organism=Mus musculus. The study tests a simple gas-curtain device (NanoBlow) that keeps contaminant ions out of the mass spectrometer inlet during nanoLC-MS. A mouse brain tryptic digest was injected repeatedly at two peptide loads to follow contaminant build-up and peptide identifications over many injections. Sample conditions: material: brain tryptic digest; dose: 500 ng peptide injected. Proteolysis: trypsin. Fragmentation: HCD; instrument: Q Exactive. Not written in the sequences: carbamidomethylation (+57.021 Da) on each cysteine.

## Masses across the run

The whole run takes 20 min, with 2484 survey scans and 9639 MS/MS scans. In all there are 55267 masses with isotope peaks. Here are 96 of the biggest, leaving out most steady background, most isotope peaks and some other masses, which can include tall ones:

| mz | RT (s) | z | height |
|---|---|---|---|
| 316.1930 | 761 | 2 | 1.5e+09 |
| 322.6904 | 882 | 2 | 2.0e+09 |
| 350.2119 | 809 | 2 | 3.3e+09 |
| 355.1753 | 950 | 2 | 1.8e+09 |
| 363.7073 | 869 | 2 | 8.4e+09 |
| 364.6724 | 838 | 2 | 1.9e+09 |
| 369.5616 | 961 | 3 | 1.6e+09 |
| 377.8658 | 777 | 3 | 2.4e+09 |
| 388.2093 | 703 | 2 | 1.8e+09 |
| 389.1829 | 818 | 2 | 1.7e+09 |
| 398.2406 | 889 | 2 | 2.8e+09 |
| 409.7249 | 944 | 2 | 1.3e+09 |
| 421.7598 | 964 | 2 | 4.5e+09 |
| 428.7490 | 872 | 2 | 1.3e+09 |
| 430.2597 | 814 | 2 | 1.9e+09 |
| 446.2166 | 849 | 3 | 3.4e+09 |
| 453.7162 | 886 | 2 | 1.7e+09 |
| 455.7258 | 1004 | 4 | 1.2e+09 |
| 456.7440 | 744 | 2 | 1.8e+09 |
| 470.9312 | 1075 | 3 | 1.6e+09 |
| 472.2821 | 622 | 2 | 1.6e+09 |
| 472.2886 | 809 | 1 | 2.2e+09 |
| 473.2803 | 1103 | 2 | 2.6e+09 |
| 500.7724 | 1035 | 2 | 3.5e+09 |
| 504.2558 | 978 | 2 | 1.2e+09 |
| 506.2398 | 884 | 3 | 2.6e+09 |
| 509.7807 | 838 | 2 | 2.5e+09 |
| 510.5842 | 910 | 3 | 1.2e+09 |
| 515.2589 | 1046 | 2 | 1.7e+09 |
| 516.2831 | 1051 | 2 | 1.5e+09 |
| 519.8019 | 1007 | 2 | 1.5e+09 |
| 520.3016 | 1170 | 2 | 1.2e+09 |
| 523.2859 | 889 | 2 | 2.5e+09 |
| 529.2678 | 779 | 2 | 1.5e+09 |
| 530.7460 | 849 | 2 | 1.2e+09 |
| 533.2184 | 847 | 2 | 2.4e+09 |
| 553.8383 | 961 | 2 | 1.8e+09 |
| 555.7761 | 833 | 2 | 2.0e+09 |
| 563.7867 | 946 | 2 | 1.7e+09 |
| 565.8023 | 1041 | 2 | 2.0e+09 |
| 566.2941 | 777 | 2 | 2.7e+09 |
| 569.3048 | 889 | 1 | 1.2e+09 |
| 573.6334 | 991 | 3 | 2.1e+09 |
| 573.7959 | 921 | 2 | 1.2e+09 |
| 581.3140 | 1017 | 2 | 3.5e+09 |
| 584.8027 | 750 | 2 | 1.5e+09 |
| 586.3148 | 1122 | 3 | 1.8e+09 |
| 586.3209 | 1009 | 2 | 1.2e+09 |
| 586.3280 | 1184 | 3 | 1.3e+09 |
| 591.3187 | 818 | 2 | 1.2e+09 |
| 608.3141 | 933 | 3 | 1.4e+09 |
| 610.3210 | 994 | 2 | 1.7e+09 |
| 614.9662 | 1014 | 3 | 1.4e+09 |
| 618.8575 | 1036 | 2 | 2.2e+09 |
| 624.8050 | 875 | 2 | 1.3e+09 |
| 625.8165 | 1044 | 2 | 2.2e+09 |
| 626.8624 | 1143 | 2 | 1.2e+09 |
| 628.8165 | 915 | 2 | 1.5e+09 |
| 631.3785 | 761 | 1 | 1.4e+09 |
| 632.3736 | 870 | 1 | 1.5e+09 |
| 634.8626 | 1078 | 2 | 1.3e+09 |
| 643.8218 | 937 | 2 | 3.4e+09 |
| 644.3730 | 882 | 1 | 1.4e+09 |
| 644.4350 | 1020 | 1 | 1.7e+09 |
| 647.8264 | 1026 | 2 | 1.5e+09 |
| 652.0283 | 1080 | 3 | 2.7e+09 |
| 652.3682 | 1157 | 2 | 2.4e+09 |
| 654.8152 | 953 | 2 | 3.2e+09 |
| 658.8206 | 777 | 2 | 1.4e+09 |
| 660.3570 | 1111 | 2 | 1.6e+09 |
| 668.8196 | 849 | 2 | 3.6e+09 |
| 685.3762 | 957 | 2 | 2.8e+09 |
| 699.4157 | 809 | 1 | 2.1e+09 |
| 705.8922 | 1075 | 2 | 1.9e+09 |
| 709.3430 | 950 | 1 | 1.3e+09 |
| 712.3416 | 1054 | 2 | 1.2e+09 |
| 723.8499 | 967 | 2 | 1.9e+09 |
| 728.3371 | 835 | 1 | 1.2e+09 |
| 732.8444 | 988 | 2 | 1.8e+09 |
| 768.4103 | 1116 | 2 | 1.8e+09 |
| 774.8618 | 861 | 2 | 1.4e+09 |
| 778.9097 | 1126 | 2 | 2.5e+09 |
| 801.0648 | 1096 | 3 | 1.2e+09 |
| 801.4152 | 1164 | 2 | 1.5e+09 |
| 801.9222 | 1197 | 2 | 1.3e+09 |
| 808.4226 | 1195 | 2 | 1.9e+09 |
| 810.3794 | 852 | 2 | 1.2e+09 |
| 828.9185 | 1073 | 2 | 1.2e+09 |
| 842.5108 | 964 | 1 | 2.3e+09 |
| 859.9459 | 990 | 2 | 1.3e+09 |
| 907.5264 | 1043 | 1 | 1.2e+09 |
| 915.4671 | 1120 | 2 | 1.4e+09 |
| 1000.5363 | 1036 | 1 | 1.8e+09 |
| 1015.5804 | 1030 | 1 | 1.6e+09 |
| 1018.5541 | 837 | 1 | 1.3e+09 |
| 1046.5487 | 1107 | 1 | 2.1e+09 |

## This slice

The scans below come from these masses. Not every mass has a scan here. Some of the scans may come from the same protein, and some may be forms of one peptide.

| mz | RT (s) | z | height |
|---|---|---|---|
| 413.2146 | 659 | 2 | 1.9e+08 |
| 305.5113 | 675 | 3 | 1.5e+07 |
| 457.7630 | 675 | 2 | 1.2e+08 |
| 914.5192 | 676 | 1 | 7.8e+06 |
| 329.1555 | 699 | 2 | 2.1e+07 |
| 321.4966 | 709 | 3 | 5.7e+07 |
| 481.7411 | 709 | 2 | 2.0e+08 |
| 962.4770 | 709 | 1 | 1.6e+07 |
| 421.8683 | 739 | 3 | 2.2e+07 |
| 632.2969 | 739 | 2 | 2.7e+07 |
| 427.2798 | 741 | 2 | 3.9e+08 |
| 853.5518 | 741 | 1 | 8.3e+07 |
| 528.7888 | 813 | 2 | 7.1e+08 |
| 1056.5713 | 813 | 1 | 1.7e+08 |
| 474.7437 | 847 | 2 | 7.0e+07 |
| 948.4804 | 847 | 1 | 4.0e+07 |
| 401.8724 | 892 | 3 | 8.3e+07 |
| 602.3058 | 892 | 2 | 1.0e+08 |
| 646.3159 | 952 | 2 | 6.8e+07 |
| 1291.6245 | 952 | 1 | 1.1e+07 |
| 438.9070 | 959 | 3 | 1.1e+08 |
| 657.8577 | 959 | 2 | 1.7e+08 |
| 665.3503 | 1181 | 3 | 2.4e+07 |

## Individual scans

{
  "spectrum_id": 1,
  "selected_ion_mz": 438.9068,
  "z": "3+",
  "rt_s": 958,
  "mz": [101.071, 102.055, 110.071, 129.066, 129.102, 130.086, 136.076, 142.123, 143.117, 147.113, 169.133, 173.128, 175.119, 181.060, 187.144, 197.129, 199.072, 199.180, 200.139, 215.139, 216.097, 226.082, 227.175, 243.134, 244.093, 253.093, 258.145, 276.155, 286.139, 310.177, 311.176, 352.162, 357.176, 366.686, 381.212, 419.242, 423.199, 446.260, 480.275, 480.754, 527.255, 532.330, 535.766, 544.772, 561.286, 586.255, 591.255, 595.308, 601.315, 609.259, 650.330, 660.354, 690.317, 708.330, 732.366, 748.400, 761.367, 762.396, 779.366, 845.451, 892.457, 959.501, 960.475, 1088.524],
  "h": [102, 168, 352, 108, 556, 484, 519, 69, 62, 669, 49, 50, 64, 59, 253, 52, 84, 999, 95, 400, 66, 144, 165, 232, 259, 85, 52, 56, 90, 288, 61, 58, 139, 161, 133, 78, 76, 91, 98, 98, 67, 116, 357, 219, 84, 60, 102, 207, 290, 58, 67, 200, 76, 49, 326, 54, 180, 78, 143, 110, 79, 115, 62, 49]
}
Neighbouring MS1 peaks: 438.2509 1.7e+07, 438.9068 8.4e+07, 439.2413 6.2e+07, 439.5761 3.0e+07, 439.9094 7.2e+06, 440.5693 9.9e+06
Possible sequences:
#1 IIENLHDVAYK [high]
Source protein: Cytochrome b-c1 complex subunit 2, mitochondrial (Uqcrc2, Q9DB77)
Fragment assignments: 102.055 (imm. E), 110.071 (imm. H), 129.102 (y1-H2O), 130.086 (y1-NH3), 136.076 (imm. Y), 147.113 (y1), 199.180 (a2), 215.139 (internal IE-CO), 216.097 (internal EN-CO), 226.082 (internal EN-H2O), 227.175 (b2), 243.134 (internal IE), 244.093 (internal EN), 253.093 (internal HD), 286.139 (internal DVA), 310.177 (y2), 352.162 (internal HDV), 357.176 (internal IEN), 366.686 (y6^2), 381.212 (y3), 423.199 (internal HDVA), 535.766 (y9-H2O^2), 544.772 (y9^2), 595.308 (y5), 601.315 (y10^2), 732.366 (y6), 845.451 (y7), 959.501 (y8)

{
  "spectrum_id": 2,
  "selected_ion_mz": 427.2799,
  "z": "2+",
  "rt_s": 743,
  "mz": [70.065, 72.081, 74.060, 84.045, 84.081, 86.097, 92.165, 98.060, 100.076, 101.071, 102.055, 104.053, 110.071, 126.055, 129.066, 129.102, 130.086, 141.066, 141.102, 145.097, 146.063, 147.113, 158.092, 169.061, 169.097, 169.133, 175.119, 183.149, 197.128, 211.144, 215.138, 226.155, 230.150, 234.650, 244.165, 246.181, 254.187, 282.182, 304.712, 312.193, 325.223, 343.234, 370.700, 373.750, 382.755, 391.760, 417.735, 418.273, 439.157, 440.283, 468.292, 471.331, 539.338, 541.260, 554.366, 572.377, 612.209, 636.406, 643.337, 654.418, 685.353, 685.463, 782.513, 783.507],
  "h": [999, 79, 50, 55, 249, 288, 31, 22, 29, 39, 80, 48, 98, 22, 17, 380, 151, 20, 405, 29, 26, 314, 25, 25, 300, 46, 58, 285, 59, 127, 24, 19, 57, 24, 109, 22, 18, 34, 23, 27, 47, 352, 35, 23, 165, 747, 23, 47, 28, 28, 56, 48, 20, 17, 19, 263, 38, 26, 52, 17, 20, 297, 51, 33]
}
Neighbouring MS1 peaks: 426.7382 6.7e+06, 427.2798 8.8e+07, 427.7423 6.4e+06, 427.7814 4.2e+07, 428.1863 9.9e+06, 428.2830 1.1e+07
Possible sequences:
#1 APLTKPVK [high]
Source protein: Cell cycle exit and neuronal differentiation protein 1 (Cend1, Q9JKC6)
Fragment assignments: 70.065 (imm. P), 72.081 (imm. V), 74.060 (imm. T), 84.081 (imm. K-NH3), 86.097 (imm. L/I), 129.102 (y1-H2O), 130.086 (y1-NH3), 141.102 (a2), 147.113 (y1), 169.097 (b2), 169.133 (internal PV-CO), 183.149 (internal PL-CO), 197.128 (internal PV), 211.144 (internal PL), 215.138 (internal LT), 226.155 (internal KP), 230.150 (internal TK), 246.181 (y2), 254.187 (a3), 282.182 (b3), 312.193 (internal PLT), 325.223 (y3-H2O), 343.234 (y3), 382.755 (y7-H2O^2), 391.760 (y7^2), 418.273 (precursor-H2O^2), 471.331 (y4), 554.366 (y5-H2O), 572.377 (y5), 636.406 (internal PLTKPV), 685.463 (y6), 782.513 (y7)

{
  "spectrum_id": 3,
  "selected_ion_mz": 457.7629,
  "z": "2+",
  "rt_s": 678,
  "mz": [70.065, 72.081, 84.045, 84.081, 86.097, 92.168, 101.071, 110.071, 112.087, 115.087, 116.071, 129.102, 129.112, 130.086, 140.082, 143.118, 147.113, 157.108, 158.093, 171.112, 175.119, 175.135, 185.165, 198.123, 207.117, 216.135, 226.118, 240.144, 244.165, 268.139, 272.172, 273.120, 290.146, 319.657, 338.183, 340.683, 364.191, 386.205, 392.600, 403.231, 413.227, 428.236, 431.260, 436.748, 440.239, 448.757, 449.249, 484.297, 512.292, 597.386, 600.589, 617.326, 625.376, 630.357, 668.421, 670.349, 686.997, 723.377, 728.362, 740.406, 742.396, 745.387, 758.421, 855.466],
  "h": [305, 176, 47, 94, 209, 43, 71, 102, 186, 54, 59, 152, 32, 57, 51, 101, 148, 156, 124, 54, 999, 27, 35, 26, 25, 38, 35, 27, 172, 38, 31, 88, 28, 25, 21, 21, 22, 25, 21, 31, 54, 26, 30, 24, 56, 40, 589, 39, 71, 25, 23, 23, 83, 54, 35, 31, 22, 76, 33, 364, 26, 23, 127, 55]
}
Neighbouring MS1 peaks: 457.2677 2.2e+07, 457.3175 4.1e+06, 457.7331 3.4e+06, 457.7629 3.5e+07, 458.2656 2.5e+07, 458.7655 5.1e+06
Possible sequences:
#1 RQQVLDR [high]
Source protein: Spectrin alpha chain, non-erythrocytic 1 (Sptan1, P16546)
Fragment assignments: 72.081 (imm. V), 84.045 (imm. Q-NH3), 86.097 (imm. L/I), 101.071 (imm. Q), 112.087 (imm. R-NH3), 129.112 (a1), 157.108 (y1-H2O), 158.093 (y1-NH3), 175.119 (y1), 268.139 (b2-NH3), 273.120 (y2-NH3), 290.146 (y2), 386.205 (y3-NH3), 403.231 (y3), 413.227 (b3), 448.757 (precursor-H2O^2), 449.249 (precursor-NH3^2), 484.297 (a4), 512.292 (b4), 597.386 (a5), 625.376 (b5), 630.357 (y5), 723.377 (b6-NH3), 740.406 (b6), 758.421 (y6)

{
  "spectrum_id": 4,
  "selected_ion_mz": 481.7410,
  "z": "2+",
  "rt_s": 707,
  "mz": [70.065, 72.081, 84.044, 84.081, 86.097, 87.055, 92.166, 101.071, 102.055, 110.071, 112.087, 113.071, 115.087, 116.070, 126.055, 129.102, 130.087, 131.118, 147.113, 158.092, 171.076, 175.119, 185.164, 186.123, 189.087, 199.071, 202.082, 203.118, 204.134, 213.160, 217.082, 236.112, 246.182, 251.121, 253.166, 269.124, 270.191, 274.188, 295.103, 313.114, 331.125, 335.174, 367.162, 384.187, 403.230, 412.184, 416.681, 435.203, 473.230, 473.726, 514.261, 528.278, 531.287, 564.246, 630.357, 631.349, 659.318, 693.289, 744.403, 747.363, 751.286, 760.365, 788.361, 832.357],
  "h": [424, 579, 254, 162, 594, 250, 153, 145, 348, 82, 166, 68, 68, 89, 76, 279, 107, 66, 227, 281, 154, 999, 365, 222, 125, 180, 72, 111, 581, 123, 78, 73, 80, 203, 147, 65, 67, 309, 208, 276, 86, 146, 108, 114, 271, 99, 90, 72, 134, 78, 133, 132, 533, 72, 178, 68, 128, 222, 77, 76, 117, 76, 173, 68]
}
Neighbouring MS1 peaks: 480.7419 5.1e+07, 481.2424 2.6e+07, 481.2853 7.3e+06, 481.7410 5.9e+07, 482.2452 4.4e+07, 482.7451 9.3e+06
Possible sequences:
#1 LREEMER [high]
Source protein: Dynamin-1 (Dnm1, P39053) (or a close relative)
Fragment assignments: 84.044 (imm. E-H2O), 86.097 (imm. L/I), 102.055 (imm. E), 112.087 (imm. R-NH3), 158.092 (y1-NH3), 175.119 (y1), 253.166 (b2-NH3), 270.191 (b2), 416.681 (y6-NH3^2), 435.203 (y3), 473.230 (precursor-NH3^2), 528.278 (b4), 564.246 (y4), 659.318 (b5), 693.289 (y5), 760.365 (a6), 788.361 (b6), 832.357 (y6-NH3)

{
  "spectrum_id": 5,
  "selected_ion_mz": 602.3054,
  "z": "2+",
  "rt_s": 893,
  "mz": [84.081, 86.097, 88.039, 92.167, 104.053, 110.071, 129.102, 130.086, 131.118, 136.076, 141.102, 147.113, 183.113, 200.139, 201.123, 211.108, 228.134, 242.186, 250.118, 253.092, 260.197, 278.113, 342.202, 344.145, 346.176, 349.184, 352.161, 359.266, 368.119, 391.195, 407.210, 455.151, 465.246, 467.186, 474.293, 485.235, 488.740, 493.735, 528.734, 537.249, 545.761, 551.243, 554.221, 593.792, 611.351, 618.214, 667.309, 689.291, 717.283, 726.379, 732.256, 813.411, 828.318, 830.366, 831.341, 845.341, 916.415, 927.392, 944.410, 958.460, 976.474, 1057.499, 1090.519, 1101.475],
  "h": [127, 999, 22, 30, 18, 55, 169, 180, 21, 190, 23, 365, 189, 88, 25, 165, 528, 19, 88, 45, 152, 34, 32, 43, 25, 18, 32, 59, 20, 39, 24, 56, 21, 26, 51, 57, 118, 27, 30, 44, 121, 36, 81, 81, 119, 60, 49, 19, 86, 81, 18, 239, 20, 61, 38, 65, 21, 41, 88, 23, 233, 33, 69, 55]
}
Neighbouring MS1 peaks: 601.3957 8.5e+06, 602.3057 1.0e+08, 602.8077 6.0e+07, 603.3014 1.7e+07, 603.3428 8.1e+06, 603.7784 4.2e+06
Possible sequences:
#1 LNYSDHDVIK [high]
Source protein: AP-2 complex subunit mu (Ap2m1, P84091)
Fragment assignments: 84.081 (imm. K-NH3), 86.097 (imm. L/I), 88.039 (imm. D), 110.071 (imm. H), 129.102 (y1-H2O), 130.086 (y1-NH3), 136.076 (imm. Y), 147.113 (y1), 200.139 (a2), 211.108 (b2-NH3), 228.134 (b2), 242.186 (y2-H2O), 250.118 (internal NY-CO), 253.092 (internal DH), 260.197 (y2), 278.113 (internal NY), 352.161 (internal HDV), 359.266 (y3), 368.119 (internal DHD), 391.195 (b3), 407.210 (y7^2), 455.151 (internal SDHD), 465.246 (internal HDVI), 467.186 (internal DHDV), 474.293 (y4), 488.740 (y8^2), 537.249 (y9-NH3^2), 545.761 (y9^2), 593.792 (precursor-NH3^2), 611.351 (y5), 726.379 (y6), 813.411 (y7), 828.318 (b7-NH3), 845.341 (b7), 916.415 (a8), 927.392 (b8-NH3), 944.410 (b8), 958.460 (y8-H2O), 976.474 (y8), 1057.499 (b9), 1090.519 (y9)

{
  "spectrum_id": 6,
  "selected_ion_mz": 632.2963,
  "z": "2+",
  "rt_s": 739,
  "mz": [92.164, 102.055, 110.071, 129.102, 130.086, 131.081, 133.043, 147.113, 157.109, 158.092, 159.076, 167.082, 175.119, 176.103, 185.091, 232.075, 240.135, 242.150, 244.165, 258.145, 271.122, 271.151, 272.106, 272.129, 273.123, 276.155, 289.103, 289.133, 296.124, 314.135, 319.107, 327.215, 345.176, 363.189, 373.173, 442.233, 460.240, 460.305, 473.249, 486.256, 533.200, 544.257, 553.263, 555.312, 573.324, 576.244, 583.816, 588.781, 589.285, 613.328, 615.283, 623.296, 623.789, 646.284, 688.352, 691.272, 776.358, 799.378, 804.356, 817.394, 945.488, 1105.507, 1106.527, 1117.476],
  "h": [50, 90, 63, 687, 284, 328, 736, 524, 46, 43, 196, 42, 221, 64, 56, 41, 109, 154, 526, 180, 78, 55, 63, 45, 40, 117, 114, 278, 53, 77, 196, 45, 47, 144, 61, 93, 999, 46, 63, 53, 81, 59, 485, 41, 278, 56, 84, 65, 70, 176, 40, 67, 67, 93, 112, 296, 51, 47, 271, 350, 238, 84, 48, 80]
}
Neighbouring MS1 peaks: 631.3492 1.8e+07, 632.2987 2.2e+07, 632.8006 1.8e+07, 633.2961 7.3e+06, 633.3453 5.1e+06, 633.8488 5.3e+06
Possible sequences:
#1 SACKEDIPSEK [high]
Source protein: Astrocytic phosphoprotein PEA-15 (Pea15, Q62048)
Fragment assignments: 102.055 (imm. E), 129.102 (y1-H2O), 130.086 (y1-NH3), 131.081 (a2), 133.043 (imm. C(cam)), 147.113 (y1), 159.076 (b2), 167.082 (internal PS-H2O), 185.091 (internal PS), 232.075 (internal AC), 258.145 (y2-H2O), 276.155 (y2), 289.133 (internal CK), 296.124 (internal PSE-H2O), 314.135 (internal PSE), 319.107 (b3), 345.176 (y3-H2O), 363.189 (y3), 373.173 (internal KED), 442.233 (y4-H2O), 460.240 (y4), 473.249 (y8^2), 486.256 (internal KEDI), 533.200 (internal CKED), 544.257 (y9-H2O^2), 553.263 (y9^2), 555.312 (y5-H2O), 573.324 (y5), 576.244 (b5), 588.781 (y10^2), 589.285 (y10^2 M+1), 623.296 (precursor-H2O^2), 623.789 (precursor-NH3^2), 688.352 (y6), 691.272 (b6), 776.358 (a7), 799.378 (y7-H2O), 804.356 (b7), 817.394 (y7), 945.488 (y8), 1117.476 (b10)

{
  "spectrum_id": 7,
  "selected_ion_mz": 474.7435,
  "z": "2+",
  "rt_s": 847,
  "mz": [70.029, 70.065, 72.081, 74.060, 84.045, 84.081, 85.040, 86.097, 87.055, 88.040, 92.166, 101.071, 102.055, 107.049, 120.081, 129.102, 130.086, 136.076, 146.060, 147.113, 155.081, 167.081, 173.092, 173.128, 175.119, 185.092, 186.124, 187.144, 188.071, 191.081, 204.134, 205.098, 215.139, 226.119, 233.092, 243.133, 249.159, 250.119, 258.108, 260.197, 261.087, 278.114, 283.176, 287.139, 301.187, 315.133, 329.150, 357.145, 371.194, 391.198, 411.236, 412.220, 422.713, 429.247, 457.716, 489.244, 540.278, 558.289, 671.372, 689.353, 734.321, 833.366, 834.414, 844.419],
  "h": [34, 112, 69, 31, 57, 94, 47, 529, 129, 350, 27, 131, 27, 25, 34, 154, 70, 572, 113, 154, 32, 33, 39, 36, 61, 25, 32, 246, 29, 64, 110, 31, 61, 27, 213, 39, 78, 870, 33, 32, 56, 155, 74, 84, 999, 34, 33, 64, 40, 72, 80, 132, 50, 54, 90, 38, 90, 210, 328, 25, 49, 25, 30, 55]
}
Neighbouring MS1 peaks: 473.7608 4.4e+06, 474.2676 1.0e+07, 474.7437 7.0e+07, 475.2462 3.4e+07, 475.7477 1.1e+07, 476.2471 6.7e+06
Possible sequences:
#1 NYLEQPGK [high]
Source protein: Sarcoplasmic/endoplasmic reticulum calcium ATPase 2 (Atp2a2, O55143)
Fragment assignments: 70.065 (imm. P), 84.045 (imm. E-H2O), 84.081 (imm. K-NH3), 86.097 (imm. L/I), 87.055 (a1), 101.071 (imm. Q), 102.055 (imm. E), 129.102 (y1-H2O), 130.086 (y1-NH3), 136.076 (imm. Y), 147.113 (y1), 155.081 (internal PG), 186.124 (y2-H2O), 204.134 (y2), 215.139 (internal LE-CO), 226.119 (internal QP), 243.133 (internal LE), 250.119 (a2), 258.108 (internal EQ), 261.087 (b2-NH3), 278.114 (b2), 283.176 (y3-H2O), 301.187 (y3), 371.194 (internal LEQ), 391.198 (b3), 411.236 (y4-H2O), 412.220 (y4-NH3), 429.247 (y4), 540.278 (y5-H2O), 558.289 (y5), 671.372 (y6)

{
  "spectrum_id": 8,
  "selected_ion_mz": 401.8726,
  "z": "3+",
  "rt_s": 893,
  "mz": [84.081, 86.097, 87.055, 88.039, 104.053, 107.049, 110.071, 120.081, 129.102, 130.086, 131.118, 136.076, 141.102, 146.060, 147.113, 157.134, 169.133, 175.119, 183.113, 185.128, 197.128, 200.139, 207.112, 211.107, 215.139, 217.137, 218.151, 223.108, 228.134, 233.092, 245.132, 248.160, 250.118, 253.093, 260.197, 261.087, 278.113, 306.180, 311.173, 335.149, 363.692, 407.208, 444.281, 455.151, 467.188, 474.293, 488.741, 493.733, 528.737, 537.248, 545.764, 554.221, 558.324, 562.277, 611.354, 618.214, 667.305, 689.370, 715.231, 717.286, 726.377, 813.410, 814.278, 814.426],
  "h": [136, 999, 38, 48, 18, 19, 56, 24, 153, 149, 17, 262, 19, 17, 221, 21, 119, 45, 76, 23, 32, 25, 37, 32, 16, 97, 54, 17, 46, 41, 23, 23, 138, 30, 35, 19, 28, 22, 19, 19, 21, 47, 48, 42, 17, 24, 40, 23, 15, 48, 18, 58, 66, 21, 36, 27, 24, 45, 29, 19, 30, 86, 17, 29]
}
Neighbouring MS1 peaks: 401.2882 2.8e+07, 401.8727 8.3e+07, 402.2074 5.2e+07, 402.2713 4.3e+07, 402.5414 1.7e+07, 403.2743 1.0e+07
The same neutral mass as scan 5, in a different charge state and at about the same time. Recurring here: scan 5's y2, y4, y5, y6, y7, y7^2, y8^2 and y9^2.
Possible sequences:
#1 LNYSDHDVIK [high]
Source protein: AP-2 complex subunit mu (Ap2m1, P84091)
Fragment assignments: 84.081 (imm. K-NH3), 86.097 (imm. L/I), 87.055 (imm. N), 88.039 (imm. D), 110.071 (imm. H), 129.102 (y1-H2O), 130.086 (y1-NH3), 136.076 (imm. Y), 147.113 (y1), 200.139 (a2), 211.107 (b2-NH3), 228.134 (b2), 250.118 (internal NY-CO), 253.093 (internal DH), 260.197 (y2), 278.113 (internal NY), 306.180 (y5^2), 363.692 (y6^2), 407.208 (y7^2), 455.151 (internal SDHD), 467.188 (internal DHDV), 474.293 (y4), 488.741 (y8^2), 537.248 (y9-NH3^2), 545.764 (y9^2), 611.354 (y5), 726.377 (y6), 813.410 (y7)

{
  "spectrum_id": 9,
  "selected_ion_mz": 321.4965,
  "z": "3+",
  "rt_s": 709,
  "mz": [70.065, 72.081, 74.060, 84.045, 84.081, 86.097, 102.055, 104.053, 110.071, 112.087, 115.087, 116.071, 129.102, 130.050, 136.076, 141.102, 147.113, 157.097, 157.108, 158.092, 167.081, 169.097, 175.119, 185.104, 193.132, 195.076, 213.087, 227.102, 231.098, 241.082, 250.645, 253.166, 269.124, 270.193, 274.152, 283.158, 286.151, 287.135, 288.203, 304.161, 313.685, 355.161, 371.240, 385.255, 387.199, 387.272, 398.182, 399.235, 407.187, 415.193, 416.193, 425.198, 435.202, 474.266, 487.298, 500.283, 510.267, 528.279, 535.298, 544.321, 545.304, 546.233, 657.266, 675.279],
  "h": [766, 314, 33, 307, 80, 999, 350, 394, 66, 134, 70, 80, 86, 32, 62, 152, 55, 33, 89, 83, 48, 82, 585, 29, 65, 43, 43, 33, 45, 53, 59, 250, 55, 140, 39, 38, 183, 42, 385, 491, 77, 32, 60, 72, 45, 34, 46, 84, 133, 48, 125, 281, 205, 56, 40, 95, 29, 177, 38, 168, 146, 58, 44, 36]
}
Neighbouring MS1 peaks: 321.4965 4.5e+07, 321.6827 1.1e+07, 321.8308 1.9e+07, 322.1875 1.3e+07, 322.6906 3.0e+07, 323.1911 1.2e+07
Same neutral mass as scan 4, at another charge and at about the same time. Recurring here: scan 4's b2, b4, y1 and y3.
Possible sequences:
#1 LREEMER [high]
Source protein: Dynamin-1 (Dnm1, P39053) (or a close relative)
Fragment assignments: 84.045 (imm. E-H2O), 86.097 (imm. L/I), 102.055 (imm. E), 104.053 (imm. M), 112.087 (imm. R-NH3), 157.108 (y1-H2O), 158.092 (y1-NH3), 175.119 (y1), 253.166 (b2-NH3), 270.193 (b2), 286.151 (y2-H2O), 287.135 (y2-NH3), 304.161 (y2), 371.240 (a3), 399.235 (b3), 415.193 (internal REE), 416.193 (y6-H2O^2), 425.198 (y6^2), 435.202 (y3), 500.283 (a4), 510.267 (b4-H2O), 528.279 (b4), 546.233 (y4-H2O), 675.279 (y5-H2O)

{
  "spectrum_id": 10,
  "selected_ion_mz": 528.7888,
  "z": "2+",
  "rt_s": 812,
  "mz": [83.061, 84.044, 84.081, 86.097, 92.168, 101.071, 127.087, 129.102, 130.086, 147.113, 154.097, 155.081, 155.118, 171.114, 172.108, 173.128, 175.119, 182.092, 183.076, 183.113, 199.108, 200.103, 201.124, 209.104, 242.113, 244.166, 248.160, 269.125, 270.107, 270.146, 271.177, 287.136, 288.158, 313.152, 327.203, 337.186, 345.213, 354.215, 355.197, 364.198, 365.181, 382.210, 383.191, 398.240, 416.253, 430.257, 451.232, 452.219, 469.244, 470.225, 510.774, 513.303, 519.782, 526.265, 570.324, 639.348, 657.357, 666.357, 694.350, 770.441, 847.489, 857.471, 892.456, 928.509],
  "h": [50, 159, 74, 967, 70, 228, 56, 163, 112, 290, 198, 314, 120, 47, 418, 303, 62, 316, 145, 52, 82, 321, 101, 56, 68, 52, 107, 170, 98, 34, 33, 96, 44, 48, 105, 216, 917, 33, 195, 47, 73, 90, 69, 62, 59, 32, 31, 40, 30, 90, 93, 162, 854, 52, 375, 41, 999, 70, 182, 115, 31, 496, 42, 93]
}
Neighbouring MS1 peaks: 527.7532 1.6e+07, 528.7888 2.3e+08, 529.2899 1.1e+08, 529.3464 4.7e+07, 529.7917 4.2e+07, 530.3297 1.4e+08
Possible sequences:
#1 QASISGPAPTK [high]
Source protein: Synapsin-1 (Syn1, O88935)
Fragment assignments: 84.044 (imm. Q-NH3), 84.081 (imm. K-NH3), 86.097 (imm. L/I), 101.071 (a1), 127.087 (internal GP-CO), 129.102 (y1-H2O), 130.086 (y1-NH3), 147.113 (y1), 155.081 (internal GP), 171.114 (internal PT-CO), 172.108 (a2), 173.128 (internal SI-CO), 182.092 (b2-H2O), 183.076 (b2-NH3), 183.113 (internal SI-H2O), 199.108 (internal PT), 200.103 (b2), 201.124 (internal SI), 242.113 (internal SGP), 248.160 (y2), 269.125 (b3-H2O), 270.107 (b3-NH3), 270.146 (internal APT), 287.136 (b3), 288.158 (internal SIS), 313.152 (internal SGPA), 327.203 (y3-H2O), 345.213 (y3), 355.197 (internal ISGP), 382.210 (b4-H2O), 383.191 (b4-NH3), 398.240 (y4-H2O), 416.253 (y4), 469.244 (b5-H2O), 470.225 (b5-NH3), 513.303 (y5), 519.782 (precursor-H2O^2), 526.265 (b6-H2O), 570.324 (y6), 639.348 (y7-H2O), 657.357 (y7), 694.350 (b8-H2O), 770.441 (y8), 857.471 (y9), 892.456 (b10-H2O), 928.509 (y10)

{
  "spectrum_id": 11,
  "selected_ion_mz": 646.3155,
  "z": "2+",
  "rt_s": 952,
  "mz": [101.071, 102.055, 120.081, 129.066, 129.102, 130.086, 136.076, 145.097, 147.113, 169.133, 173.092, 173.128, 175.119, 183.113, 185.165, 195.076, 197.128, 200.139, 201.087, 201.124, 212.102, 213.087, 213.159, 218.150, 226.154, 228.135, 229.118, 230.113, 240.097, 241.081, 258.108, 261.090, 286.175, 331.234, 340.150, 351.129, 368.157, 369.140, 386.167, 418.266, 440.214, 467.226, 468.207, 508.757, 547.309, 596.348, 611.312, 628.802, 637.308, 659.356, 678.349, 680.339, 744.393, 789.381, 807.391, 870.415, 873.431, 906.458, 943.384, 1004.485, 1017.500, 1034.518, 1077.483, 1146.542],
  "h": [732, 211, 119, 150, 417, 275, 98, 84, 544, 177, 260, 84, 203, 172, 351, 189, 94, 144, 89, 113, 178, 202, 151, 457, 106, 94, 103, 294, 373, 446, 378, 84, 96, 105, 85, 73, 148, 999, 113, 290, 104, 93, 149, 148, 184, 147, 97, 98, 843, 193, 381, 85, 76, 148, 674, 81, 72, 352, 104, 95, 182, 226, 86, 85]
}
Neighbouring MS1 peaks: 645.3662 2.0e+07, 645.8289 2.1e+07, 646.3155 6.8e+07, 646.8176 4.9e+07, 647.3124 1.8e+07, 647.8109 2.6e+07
Possible sequences:
#1 QEQVEMESLAK [high]
Source protein: MICOS complex subunit Mic60 (Immt, Q8CAQ8)
Fragment assignments: 101.071 (a1), 102.055 (imm. E), 129.102 (y1-H2O), 130.086 (y1-NH3), 147.113 (y1), 200.139 (y2-H2O), 201.124 (y2-NH3), 218.150 (y2), 228.135 (internal QV), 229.118 (internal VE), 230.113 (a2), 240.097 (b2-H2O), 241.081 (b2-NH3), 258.108 (b2), 261.090 (internal EM), 331.234 (y3), 368.157 (b3-H2O), 369.140 (b3-NH3), 386.167 (b3), 418.266 (y4), 467.226 (b4-H2O), 468.207 (b4-NH3), 508.757 (y9-H2O^2), 547.309 (y5), 637.308 (precursor-H2O^2), 678.349 (y6), 789.381 (y7-H2O), 807.391 (y7), 906.458 (y8), 943.384 (b8-H2O), 1017.500 (y9-NH3), 1034.518 (y9), 1146.542 (y10-NH3)

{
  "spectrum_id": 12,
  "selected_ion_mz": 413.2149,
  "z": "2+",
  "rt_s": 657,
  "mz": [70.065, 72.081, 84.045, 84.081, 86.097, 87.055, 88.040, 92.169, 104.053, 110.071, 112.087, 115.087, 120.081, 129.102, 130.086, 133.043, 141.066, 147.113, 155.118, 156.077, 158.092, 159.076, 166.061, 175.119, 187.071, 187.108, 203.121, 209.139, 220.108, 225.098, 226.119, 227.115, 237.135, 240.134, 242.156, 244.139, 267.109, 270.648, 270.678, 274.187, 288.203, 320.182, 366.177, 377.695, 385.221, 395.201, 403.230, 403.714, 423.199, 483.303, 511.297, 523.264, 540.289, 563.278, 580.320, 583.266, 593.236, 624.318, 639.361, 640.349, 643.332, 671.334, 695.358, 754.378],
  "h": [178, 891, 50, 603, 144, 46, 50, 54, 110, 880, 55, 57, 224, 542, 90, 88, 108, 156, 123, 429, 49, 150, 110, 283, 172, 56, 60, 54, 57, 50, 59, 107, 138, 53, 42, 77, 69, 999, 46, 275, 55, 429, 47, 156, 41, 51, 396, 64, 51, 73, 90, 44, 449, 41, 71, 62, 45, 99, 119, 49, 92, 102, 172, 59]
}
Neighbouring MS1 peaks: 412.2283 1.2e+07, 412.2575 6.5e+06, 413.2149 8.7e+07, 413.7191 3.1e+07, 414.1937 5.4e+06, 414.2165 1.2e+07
Possible sequences:
#1 VHEGDLR [medium]
#2 HSPTDIR [very low]
The fragments do not clearly separate these candidates.
Source protein: BTB/POZ domain-containing protein 8 (Btbd8, D3YUB6), if the peptide is right
Fragment assignments, assuming the first: 72.081 (imm. V), 84.045 (imm. E-H2O), 86.097 (imm. L/I), 88.040 (imm. D), 110.071 (imm. H), 112.087 (imm. R-NH3), 158.092 (y1-NH3), 175.119 (y1), 209.139 (a2), 237.135 (b2), 288.203 (y2), 366.177 (b3), 385.221 (y3-H2O), 395.201 (a4), 403.230 (y3), 423.199 (b4)

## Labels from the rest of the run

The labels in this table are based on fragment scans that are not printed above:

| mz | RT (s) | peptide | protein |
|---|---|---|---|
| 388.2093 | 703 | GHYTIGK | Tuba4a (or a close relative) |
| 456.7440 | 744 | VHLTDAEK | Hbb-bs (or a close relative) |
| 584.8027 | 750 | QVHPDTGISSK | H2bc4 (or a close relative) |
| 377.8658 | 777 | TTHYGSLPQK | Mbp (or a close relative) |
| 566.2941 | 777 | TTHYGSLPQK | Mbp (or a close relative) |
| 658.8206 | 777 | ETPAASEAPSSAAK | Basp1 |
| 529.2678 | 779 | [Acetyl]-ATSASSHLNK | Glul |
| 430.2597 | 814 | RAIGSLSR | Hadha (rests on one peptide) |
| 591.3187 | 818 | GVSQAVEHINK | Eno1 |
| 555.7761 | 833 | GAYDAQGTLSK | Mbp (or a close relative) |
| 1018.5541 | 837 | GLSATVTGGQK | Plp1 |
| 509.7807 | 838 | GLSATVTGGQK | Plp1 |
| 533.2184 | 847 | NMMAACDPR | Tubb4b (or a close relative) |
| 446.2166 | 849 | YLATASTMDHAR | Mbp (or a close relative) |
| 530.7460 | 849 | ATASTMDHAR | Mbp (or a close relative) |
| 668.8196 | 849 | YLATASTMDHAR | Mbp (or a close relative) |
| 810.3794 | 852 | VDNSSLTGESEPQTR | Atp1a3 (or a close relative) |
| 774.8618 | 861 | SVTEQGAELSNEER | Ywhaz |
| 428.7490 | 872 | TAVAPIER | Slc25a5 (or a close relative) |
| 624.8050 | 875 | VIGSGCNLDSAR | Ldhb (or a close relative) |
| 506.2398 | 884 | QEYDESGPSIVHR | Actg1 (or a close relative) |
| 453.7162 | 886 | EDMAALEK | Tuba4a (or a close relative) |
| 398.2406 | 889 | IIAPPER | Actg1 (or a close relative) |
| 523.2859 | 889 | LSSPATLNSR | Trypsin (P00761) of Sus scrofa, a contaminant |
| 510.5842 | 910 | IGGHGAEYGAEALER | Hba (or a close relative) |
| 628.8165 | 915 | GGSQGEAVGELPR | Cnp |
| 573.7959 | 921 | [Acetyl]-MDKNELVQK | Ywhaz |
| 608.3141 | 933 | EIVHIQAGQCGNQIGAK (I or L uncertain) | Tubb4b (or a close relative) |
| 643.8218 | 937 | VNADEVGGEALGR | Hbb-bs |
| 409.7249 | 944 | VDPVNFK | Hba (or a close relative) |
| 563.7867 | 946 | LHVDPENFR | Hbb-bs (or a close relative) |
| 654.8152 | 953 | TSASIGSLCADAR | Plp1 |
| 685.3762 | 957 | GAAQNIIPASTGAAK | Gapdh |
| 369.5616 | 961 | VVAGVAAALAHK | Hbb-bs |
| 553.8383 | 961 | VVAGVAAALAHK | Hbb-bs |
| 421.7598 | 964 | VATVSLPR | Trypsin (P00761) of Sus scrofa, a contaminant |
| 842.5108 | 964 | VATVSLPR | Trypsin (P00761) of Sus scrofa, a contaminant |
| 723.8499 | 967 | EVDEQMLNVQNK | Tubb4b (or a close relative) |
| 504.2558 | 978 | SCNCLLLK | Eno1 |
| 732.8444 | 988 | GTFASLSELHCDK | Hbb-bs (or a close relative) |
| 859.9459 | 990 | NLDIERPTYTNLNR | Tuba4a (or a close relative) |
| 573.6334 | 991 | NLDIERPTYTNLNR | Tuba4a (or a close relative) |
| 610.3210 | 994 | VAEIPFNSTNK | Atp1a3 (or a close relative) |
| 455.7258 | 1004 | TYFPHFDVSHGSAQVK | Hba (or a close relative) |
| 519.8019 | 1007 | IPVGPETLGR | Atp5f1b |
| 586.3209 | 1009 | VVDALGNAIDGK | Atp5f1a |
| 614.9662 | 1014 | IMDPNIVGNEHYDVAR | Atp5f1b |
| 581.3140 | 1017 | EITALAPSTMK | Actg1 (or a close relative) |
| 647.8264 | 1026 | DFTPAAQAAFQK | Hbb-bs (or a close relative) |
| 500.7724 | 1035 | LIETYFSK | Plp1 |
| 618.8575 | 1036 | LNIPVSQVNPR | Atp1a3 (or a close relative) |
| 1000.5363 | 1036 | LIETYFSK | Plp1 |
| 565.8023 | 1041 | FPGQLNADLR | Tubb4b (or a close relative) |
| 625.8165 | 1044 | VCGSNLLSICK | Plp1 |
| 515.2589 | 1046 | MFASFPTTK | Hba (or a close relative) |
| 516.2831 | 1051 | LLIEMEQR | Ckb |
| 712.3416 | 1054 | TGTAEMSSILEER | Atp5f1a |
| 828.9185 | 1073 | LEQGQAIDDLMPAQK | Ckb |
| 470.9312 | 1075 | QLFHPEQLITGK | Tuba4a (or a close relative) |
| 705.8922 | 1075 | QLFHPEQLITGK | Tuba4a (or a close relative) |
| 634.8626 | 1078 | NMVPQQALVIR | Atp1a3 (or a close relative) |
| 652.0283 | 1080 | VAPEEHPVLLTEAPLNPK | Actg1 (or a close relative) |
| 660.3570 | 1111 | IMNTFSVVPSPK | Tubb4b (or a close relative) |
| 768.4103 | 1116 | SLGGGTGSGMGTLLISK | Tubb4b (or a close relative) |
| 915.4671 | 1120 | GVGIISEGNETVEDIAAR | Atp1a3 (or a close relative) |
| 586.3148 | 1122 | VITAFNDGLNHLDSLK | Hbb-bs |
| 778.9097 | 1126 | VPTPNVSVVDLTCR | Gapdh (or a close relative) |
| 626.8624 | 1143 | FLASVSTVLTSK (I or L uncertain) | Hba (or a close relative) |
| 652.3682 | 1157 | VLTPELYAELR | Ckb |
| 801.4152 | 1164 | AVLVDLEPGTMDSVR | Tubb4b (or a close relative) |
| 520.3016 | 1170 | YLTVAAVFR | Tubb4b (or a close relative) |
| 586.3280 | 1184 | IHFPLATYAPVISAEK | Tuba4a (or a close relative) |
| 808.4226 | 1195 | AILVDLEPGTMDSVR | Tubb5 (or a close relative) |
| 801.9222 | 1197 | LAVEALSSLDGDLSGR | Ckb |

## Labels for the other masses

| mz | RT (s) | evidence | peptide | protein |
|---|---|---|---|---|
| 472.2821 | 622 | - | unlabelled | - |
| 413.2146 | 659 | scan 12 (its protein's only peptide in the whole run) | VHEGDLR (uncertain) | Btbd8, if the peptide is right (rests on one peptide) |
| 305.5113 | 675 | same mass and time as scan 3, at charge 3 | RQQVLDR | Sptan1 |
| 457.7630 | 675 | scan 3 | RQQVLDR | Sptan1 |
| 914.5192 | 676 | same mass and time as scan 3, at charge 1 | RQQVLDR | Sptan1 |
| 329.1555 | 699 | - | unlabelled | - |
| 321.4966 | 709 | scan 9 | LREEMER | Dnm1 (or a close relative) |
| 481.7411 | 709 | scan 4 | LREEMER | Dnm1 (or a close relative) |
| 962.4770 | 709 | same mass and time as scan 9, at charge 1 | LREEMER | Dnm1 (or a close relative) |
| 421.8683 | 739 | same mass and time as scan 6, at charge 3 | SACKEDIPSEK | Pea15 |
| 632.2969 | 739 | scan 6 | SACKEDIPSEK | Pea15 |
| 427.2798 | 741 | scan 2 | APLTKPVK | Cend1 |
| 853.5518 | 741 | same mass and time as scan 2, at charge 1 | APLTKPVK | Cend1 |
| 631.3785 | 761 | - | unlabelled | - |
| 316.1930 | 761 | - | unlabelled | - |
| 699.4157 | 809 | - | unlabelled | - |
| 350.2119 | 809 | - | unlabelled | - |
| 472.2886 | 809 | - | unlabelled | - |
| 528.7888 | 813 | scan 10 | QASISGPAPTK | Syn1 |
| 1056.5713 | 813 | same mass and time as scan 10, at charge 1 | QASISGPAPTK | Syn1 |
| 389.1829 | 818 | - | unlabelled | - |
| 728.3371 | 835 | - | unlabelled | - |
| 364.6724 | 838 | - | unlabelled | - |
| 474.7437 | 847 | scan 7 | NYLEQPGK | Atp2a2 |
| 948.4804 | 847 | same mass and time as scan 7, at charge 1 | NYLEQPGK | Atp2a2 |
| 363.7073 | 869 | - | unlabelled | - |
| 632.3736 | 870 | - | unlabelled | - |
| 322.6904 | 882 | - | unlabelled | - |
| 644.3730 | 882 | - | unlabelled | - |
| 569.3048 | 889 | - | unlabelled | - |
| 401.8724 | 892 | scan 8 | LNYSDHDVIK | Ap2m1 |
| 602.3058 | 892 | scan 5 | LNYSDHDVIK | Ap2m1 |
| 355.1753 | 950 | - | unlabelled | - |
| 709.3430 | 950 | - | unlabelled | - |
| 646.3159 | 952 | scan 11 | QEQVEMESLAK | Immt |
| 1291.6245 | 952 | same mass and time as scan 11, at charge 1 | QEQVEMESLAK | Immt |
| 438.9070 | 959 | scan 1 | IIENLHDVAYK | Uqcrc2 |
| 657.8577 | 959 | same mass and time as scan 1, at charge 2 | IIENLHDVAYK | Uqcrc2 |
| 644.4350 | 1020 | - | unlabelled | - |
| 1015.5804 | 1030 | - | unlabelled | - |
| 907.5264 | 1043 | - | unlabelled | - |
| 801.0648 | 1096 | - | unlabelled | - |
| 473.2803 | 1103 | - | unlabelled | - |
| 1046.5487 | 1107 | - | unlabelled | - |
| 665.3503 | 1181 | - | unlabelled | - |